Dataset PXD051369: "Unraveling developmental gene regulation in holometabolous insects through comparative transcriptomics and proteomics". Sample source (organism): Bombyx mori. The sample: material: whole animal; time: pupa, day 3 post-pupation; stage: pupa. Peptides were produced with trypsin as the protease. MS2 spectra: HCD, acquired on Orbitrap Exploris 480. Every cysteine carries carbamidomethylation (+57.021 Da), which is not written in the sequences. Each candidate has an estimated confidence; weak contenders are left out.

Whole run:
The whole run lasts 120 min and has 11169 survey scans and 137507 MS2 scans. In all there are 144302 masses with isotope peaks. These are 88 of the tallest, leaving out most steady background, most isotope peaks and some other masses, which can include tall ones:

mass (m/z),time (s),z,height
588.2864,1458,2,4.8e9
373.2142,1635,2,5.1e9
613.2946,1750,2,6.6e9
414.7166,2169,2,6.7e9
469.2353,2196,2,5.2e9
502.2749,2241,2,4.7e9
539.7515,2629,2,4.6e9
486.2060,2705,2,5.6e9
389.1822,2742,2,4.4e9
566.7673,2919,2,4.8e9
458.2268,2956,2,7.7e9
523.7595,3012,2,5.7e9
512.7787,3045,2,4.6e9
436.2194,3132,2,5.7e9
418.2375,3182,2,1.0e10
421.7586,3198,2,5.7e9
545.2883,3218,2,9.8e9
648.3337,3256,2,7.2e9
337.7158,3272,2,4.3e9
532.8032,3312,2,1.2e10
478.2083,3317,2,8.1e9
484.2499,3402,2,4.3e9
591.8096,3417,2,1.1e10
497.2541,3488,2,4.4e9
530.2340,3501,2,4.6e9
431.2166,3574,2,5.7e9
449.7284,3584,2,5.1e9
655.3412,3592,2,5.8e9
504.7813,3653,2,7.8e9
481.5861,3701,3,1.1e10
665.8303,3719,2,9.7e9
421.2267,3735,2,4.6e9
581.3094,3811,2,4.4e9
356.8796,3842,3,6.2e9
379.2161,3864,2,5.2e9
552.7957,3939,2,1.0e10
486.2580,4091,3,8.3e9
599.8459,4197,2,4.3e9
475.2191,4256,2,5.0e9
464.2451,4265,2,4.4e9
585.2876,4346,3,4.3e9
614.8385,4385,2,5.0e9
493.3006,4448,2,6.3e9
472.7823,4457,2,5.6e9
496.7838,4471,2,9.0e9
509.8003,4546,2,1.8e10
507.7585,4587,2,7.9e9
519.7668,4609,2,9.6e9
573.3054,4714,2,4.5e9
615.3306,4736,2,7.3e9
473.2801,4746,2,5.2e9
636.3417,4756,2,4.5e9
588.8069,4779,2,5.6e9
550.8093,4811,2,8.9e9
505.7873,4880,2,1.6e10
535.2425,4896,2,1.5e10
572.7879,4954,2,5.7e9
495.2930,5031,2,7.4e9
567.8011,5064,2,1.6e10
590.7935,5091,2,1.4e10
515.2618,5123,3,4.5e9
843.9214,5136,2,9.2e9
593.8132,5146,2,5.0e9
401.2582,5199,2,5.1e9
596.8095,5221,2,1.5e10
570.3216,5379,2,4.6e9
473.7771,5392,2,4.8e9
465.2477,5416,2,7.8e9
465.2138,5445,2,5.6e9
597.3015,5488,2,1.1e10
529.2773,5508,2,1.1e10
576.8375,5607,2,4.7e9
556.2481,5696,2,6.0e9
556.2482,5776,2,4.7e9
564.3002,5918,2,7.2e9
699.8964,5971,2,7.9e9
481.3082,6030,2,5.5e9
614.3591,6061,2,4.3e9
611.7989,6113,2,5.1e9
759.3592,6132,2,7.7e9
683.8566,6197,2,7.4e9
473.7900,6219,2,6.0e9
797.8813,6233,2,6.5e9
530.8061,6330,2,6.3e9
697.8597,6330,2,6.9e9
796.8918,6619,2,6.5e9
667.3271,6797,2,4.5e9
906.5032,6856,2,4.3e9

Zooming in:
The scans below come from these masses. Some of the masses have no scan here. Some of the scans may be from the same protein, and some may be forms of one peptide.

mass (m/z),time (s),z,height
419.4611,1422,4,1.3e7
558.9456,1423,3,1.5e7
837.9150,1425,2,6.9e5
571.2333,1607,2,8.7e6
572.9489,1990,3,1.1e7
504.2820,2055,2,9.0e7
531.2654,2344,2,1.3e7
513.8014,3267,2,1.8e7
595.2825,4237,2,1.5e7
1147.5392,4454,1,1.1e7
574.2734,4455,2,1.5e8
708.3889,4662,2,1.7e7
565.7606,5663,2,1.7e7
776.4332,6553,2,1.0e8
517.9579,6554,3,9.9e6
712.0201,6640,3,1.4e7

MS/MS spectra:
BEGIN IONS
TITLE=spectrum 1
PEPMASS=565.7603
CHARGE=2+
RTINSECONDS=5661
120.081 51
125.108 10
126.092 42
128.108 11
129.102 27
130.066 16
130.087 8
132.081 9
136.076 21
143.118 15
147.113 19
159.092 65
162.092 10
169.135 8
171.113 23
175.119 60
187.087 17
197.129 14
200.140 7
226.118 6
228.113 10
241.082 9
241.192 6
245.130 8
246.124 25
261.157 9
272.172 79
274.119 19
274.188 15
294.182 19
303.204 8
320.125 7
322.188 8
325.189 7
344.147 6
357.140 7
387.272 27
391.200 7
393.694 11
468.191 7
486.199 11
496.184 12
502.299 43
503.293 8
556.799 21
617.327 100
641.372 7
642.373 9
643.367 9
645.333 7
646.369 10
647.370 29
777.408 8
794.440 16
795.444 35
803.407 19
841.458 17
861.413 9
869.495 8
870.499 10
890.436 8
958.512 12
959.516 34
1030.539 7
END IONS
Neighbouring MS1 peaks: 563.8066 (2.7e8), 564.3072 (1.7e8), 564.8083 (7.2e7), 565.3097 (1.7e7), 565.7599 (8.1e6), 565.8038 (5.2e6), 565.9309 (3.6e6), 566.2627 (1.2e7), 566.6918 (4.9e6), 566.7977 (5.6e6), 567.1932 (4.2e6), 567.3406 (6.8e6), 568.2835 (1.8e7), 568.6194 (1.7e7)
Assignments: imm W (159.09), y1 (175.12), b2 (241.08), y2 (274.19), int(DDL) (344.15), y3 (387.27), y6-NH3²⁺ (393.69), b4-H2O (496.18), y4 (502.30), y5 (617.33), y6 (803.41), y7 (890.44)
Shortlist:
1) (-17.03)-QESWDDLVR	99%

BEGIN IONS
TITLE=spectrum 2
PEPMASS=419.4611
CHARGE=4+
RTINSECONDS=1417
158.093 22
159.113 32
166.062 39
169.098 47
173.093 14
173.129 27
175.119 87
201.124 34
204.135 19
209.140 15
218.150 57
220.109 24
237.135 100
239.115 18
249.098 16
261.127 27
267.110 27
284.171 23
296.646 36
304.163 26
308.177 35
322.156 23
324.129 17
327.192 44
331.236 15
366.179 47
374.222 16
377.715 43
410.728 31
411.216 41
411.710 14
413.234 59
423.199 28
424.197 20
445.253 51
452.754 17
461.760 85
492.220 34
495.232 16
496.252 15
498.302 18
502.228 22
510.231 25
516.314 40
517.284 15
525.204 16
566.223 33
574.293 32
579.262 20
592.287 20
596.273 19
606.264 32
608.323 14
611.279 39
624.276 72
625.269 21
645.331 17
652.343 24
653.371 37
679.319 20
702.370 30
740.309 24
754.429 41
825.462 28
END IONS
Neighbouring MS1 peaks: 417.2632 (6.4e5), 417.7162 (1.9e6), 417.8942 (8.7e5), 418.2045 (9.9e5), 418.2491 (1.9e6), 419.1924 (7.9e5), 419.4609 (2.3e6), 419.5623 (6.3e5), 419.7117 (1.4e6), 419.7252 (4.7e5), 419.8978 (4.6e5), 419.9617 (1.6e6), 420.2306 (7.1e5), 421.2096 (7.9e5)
Assignments: int(PA) (169.10), int(AT) (173.09), y2-NH3 (201.12), a2 (209.14), y2 (218.15), b2 (237.14), int(TH) (239.12), int(HE-H2O) (249.10), int(HE) (267.11), y9³⁺ (308.18), int(HEG) (324.13), y6²⁺ (327.19), y3 (331.24), b3 (366.18), y7²⁺ (377.72), y8²⁺ (413.23), b4 (423.20), int(ATHN) (424.20), y9-H2O²⁺ (452.75), y9²⁺ (461.76), b5-H2O (492.22), b5 (510.23), y5 (516.31), y11-H2O²⁺ (574.29), int(PATHNA) (592.29), b6-H2O (606.26), b6 (624.28), y6 (653.37), y7 (754.43), y8 (825.46)
Shortlist:
1) VHEGSNEPATHNALAK	99%

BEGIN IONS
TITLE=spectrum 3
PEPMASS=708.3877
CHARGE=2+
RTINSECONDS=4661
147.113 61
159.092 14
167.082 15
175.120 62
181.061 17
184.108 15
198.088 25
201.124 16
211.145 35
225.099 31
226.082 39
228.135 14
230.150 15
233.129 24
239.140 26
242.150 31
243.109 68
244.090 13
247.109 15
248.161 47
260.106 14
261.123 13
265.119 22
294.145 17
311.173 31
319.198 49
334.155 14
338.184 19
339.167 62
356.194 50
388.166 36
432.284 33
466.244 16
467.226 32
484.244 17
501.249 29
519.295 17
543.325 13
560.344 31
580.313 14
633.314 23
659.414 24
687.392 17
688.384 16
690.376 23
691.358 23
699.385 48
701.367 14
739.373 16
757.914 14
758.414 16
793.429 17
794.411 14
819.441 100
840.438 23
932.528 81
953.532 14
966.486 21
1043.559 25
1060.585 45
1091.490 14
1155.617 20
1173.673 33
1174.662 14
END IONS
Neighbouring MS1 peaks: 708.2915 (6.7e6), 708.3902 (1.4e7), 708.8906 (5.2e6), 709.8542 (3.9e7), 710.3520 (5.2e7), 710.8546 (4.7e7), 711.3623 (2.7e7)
Assignments: y1 (147.11), b2-H2O (225.10), b2-NH3 (226.08), int(NL) (228.14), y2-H2O (230.15), int(LQ) (242.15), b2 (243.11), y2 (248.16), int(CV) (260.11), y3 (319.20), b3-H2O (338.18), b3-NH3 (339.17), b3 (356.19), int(CVQ) (388.17), y4 (432.28), b4-H2O (466.24), b4-NH3 (467.23), int(QICV) (501.25), y5 (560.34), b5-NH3 (580.31), y6 (659.41), precursor-H2O²⁺ (699.39), y7 (819.44), y8 (932.53), b8-H2O (966.49), y9-NH3 (1043.56), y9 (1060.59), y10 (1173.67)
Shortlist:
1) QNLQICVQIATK	99%

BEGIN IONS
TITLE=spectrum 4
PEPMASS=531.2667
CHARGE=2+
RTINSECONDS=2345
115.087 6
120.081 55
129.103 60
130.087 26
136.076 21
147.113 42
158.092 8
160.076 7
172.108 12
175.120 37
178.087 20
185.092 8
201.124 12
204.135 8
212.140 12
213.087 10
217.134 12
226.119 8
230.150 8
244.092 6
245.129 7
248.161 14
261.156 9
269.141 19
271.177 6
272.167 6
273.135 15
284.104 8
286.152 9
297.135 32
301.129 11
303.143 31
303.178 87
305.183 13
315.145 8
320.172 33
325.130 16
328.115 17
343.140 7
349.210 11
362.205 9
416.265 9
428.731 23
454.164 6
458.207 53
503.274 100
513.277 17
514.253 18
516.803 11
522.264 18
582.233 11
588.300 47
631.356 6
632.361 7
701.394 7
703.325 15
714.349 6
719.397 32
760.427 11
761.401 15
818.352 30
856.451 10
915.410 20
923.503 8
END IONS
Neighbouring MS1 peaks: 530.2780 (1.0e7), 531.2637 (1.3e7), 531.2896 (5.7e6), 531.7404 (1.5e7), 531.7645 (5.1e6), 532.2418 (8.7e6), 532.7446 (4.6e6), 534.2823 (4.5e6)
Assignments: y1-H2O (129.10), y1-NH3 (130.09), imm Y (136.08), y1 (147.11), a1 (178.09), y2-H2O (230.15), y2 (248.16), a2 (315.15), b2-H2O (325.13), b2 (343.14), y3 (349.21), y7²⁺ (428.73), b3-H2O (454.16), b7²⁺ (458.21), precursor-H2O²⁺ (522.26), b4-H2O (582.23), y6-H2O (701.39), y6 (719.40), y7 (856.45), b7 (915.41)
Shortlist:
1) (+42.01)-YHEQLTTK	90%

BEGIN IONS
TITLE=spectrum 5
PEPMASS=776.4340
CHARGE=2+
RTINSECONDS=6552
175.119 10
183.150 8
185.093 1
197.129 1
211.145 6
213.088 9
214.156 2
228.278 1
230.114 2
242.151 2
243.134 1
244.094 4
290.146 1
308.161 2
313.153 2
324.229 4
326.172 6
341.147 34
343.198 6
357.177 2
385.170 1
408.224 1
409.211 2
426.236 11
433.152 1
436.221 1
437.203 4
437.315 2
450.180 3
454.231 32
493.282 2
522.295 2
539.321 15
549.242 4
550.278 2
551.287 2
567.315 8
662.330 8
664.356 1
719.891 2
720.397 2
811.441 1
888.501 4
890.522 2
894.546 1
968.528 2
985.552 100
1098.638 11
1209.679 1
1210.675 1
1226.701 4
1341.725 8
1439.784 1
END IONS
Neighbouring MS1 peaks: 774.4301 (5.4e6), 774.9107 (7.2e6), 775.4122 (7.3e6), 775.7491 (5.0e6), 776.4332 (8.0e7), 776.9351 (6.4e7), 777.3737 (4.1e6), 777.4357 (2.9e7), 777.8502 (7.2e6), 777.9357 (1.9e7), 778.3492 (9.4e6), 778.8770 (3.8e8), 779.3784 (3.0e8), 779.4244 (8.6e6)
Assignments: y1 (175.12), a2 (183.15), int(PD-CO) (185.09), b2 (211.15), int(PD) (213.09), int(QL-CO) (214.16), int(QL) (242.15), int(DQ) (244.09), y2 (290.15), b3-H2O (308.16), int(LPL) (324.23), b3 (326.17), int(PDQ) (341.15), int(DQL) (357.18), a4 (426.24), y3-NH3 (433.15), b4-H2O (436.22), b4-NH3 (437.20), int(LPLI) (437.32), y3 (450.18), b4 (454.23), y8²⁺ (493.28), a5 (539.32), y4 (549.24), int(PDQLP) (551.29), b5 (567.32), y5 (662.33), y12²⁺ (719.89), y12²⁺ iso1 (720.40), y7 (888.50), y8-NH3 (968.53), y8 (985.55), y9 (1098.64), y10-NH3 (1209.68), y10-NH3 iso1 (1210.68), y10 (1226.70), y11 (1341.73)
Shortlist:
1) LPDQLPLIIVCDR	99%

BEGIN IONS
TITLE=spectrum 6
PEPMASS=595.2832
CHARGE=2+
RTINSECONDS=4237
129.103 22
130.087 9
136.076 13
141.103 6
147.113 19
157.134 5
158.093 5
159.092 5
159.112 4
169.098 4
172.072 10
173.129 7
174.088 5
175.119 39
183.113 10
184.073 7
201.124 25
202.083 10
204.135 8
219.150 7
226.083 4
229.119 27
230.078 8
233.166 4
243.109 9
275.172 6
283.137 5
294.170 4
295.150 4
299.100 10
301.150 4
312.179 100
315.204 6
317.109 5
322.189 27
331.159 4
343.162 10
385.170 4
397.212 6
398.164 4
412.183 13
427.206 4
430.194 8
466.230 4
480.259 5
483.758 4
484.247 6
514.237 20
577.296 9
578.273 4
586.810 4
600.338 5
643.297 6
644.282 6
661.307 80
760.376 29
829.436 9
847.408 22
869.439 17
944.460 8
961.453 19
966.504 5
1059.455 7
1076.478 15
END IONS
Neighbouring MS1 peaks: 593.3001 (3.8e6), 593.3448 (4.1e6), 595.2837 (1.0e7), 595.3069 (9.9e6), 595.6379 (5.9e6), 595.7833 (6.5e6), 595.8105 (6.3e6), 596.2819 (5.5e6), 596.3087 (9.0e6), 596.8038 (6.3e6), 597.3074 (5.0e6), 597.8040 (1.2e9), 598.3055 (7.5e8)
Assignments: y1-NH3 (158.09), int(NS-CO) (174.09), y1 (175.12), int(NS-H2O) (184.07), a2 (201.12), int(NS) (202.08), b2 (229.12), int(DN) (230.08), y2-H2O (294.17), y2-NH3 (295.15), int(DNS-H2O) (299.10), int(NSV) (301.15), y2 (312.18), int(DNS) (317.11), y5²⁺ (331.16), b3 (343.16), b4-H2O (412.18), y3 (427.21), b4 (430.19), y4 (514.24), y5-H2O (643.30), y5-NH3 (644.28), y5 (661.31), y6 (760.38), y7 (847.41), y8 (961.45), y9-NH3 (1059.46), y9 (1076.48)
Shortlist:
1) LDNSVFSDHR	99%

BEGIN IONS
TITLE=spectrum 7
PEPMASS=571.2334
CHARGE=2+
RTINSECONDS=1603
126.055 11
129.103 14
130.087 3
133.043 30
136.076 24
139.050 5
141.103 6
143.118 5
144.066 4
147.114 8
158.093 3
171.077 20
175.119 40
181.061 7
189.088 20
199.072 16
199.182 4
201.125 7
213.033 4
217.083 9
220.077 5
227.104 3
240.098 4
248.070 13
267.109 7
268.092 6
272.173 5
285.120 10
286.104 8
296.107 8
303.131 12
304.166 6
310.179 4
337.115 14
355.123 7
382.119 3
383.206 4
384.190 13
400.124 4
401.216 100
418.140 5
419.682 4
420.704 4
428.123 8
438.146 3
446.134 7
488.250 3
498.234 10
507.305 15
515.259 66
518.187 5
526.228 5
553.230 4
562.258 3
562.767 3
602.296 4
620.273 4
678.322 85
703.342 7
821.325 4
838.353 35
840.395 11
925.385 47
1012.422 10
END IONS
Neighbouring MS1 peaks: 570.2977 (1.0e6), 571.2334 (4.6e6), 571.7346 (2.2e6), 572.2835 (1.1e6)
Assignments: imm C(cam) (133.04), imm Y (136.08), y1-NH3 (158.09), y1 (175.12), a2 (189.09), b2-H2O (199.07), b2 (217.08), int(SC-CO) (220.08), int(PE) (227.10), int(SC) (248.07), b3-H2O (286.10), y2 (304.17), y3-H2O (383.21), y3-NH3 (384.19), y3 (401.22), y6²⁺ (419.68), int(CYN) (438.15), b4-H2O (446.13), y4-NH3 (498.23), y4 (515.26), y5 (678.32), y6-NH3 (821.33), y6 (838.35), y7 (925.39), y8 (1012.42)
Shortlist:
1) ESSCYNPER	99%

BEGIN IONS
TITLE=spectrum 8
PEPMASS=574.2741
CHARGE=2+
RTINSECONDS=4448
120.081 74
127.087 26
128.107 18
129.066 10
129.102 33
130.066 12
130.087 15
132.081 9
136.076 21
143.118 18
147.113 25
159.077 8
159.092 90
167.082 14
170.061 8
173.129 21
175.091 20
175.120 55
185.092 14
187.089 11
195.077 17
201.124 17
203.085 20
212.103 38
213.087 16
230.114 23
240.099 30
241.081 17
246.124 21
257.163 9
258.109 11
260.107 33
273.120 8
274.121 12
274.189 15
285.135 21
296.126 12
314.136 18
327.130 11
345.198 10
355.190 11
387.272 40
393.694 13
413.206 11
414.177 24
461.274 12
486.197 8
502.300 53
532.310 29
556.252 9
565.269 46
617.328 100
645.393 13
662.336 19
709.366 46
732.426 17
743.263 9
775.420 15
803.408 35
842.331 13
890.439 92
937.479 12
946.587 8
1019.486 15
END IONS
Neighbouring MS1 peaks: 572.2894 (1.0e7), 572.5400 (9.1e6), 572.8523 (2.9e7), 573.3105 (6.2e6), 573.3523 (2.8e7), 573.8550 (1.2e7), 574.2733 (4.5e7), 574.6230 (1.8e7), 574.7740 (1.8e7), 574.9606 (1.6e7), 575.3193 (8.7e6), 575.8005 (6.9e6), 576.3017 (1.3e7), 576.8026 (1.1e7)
Against scan 1, this peptide measures about 17.03 Da heavier. Recurring here: that scan's y1, y2, y3, y4, y5, y6 and y7. Moved by the same mass: scan 1's b2 to 258.11.
Assignments: imm W (159.09), y1 (175.12), a2 (230.11), b2-H2O (240.10), b2-NH3 (241.08), int(SW-CO) (246.12), y2-NH3 (257.16), b2 (258.11), int(SW) (274.12), y2 (274.19), b3-H2O (327.13), y3 (387.27), y6-NH3²⁺ (393.69), y4 (502.30), precursor-H2O²⁺ (565.27), y5 (617.33), b6-H2O (743.26), y6 (803.41), y7 (890.44), y8 (1019.49)
Shortlist:
1) QESWDDLVR	99%

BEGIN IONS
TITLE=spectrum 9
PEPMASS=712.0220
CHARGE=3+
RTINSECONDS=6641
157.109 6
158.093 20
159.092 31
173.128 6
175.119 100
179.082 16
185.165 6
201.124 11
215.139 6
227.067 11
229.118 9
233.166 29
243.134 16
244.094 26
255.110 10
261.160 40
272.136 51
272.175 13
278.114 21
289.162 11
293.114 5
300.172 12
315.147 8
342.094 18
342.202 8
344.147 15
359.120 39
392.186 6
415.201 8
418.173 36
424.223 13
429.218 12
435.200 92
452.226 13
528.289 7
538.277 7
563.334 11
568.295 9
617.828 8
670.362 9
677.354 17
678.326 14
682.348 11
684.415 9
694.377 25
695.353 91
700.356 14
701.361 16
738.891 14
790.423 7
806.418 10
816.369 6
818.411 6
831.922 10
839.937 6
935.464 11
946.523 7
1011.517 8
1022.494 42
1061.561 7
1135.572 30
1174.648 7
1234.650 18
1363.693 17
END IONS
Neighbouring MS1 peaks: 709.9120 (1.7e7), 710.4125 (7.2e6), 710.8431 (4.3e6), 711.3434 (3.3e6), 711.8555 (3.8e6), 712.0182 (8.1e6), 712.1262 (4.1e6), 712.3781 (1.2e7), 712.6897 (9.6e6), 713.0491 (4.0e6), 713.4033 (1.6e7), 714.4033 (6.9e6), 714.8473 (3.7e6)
Assignments: y1-H2O (157.11), y1-NH3 (158.09), imm W (159.09), y1 (175.12), b2-NH3 (227.07), b2 (244.09), b3-NH3 (342.09), int(LEV) (342.20), b3 (359.12), int(DLW) (415.20), int(WLE) (429.22), y4 (563.33), y9²⁺ (568.30), y10²⁺ (617.83), y11²⁺ (682.35), y12²⁺ (738.89), y6 (806.42), y13²⁺ (831.92), y7 (935.46), y8 (1022.49), y9 (1135.57), y10 (1234.65), y11 (1363.69)
Shortlist:
1) DQDLWLEVLSEENPYKR	99%

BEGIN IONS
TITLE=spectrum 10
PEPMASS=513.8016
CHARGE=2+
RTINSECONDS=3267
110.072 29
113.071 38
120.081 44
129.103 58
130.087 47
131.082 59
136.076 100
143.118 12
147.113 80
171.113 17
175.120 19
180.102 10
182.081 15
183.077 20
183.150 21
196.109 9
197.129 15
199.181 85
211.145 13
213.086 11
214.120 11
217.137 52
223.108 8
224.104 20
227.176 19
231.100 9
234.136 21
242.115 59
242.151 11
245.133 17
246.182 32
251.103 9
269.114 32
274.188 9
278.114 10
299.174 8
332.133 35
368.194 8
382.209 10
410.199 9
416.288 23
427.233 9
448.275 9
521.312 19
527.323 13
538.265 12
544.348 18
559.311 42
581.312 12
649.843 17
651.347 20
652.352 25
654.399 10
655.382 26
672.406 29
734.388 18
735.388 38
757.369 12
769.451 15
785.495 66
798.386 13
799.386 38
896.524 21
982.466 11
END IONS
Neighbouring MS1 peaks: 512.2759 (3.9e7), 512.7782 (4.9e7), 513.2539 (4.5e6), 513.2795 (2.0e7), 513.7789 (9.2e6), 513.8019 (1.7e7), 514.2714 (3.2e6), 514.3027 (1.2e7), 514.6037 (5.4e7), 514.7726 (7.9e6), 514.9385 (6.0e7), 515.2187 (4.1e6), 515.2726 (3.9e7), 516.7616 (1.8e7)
Assignments: y1-H2O (129.10), y1-NH3 (130.09), y1 (147.11), a2 (214.12), b2-H2O (224.10), b2 (242.12), y2 (246.18), int(QGL) (299.17), y4 (416.29), int(LQQG) (427.23), y5-NH3 (527.32), y5 (544.35), y6-NH3 (655.38), y6 (672.41), y7 (785.50), y8-NH3 (896.52)
Shortlist:
1) (+42.01)-AQLQQGLVK	85%

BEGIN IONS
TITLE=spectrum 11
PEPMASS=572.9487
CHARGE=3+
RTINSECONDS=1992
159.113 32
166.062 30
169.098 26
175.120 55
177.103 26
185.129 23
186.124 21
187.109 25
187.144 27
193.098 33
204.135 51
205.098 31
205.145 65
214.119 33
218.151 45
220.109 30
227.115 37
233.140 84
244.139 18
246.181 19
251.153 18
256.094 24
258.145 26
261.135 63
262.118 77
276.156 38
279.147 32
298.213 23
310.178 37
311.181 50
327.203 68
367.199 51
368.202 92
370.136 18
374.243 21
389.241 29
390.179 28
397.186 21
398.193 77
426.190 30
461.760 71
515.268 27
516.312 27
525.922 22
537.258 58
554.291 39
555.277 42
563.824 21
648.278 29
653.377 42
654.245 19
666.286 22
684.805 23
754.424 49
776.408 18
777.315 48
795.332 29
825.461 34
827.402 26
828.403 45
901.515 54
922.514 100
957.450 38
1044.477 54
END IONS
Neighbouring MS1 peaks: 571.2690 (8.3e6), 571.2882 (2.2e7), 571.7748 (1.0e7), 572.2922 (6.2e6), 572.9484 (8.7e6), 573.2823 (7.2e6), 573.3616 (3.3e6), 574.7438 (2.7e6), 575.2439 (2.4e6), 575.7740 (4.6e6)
Against scan 2, this peptide measures about 42.01 Da heavier. The peaks in common include that scan's y2, y5, y6, y7, y8 and y9²⁺. Moved by the same mass: scan 2's b2 to 279.15, b6 to 666.29.
Assignments: y2 (218.15), a2 (251.15), b2-H2O (261.14), b2 (279.15), b3-H2O (390.18), y9²⁺ (461.76), y5 (516.31), y15³⁺ (525.92), b6-H2O (648.28), y6 (653.38), b6 (666.29), b13-H2O²⁺ (684.81), y7 (754.42), b7-H2O (777.32), b7 (795.33), y8 (825.46), y9 (922.51)
Shortlist:
1) (+42.01)-VHEGSNEPATHNALAK	85%

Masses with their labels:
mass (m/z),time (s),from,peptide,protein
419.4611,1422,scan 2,VHEGSNEPATHNALAK,Clathrin heavy chain (A0A8R2GAS2)
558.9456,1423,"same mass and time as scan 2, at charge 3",VHEGSNEPATHNALAK,Clathrin heavy chain (A0A8R2GAS2)
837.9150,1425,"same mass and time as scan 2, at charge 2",VHEGSNEPATHNALAK,Clathrin heavy chain (A0A8R2GAS2)
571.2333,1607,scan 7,ESSCYNPER,Clathrin heavy chain (A0A8R2GAS2)
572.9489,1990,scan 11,(+42.01)-VHEGSNEPATHNALAK,Clathrin heavy chain (A0A8R2GAS2)
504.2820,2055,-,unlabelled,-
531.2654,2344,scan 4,(+42.01)-YHEQLTTK,Clathrin heavy chain (A0A8R2GAS2)
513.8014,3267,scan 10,(+42.01)-AQLQQGLVK,Clathrin heavy chain (A0A8R2GAS2)
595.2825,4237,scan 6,LDNSVFSDHR,Clathrin heavy chain (A0A8R2GAS2)
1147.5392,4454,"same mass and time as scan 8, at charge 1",QESWDDLVR,Clathrin heavy chain (A0A8R2GAS2)
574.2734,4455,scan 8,QESWDDLVR,Clathrin heavy chain (A0A8R2GAS2)
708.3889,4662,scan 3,QNLQICVQIATK,Clathrin heavy chain (A0A8R2GAS2)
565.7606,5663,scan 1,(-17.03)-QESWDDLVR,Clathrin heavy chain (A0A8R2GAS2)
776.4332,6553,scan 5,LPDQLPLIIVCDR,Clathrin heavy chain (A0A8R2GAS2)
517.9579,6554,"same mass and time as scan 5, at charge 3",LPDQLPLIIVCDR,Clathrin heavy chain (A0A8R2GAS2)
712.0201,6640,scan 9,DQDLWLEVLSEENPYKR,Clathrin heavy chain (A0A8R2GAS2)

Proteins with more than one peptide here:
- Scans 1, 2, 3, 4, 5, 6, 7, 8, 9, 10 and 11: 9 peptides of Clathrin heavy chain (100233163, A0A8R2GAS2). These scans cover residues 683-702, 756-764, 774-786, 872-887, 958-974, 1019-1028, 1120-1128 and 1153-1161 of its 1681 residues.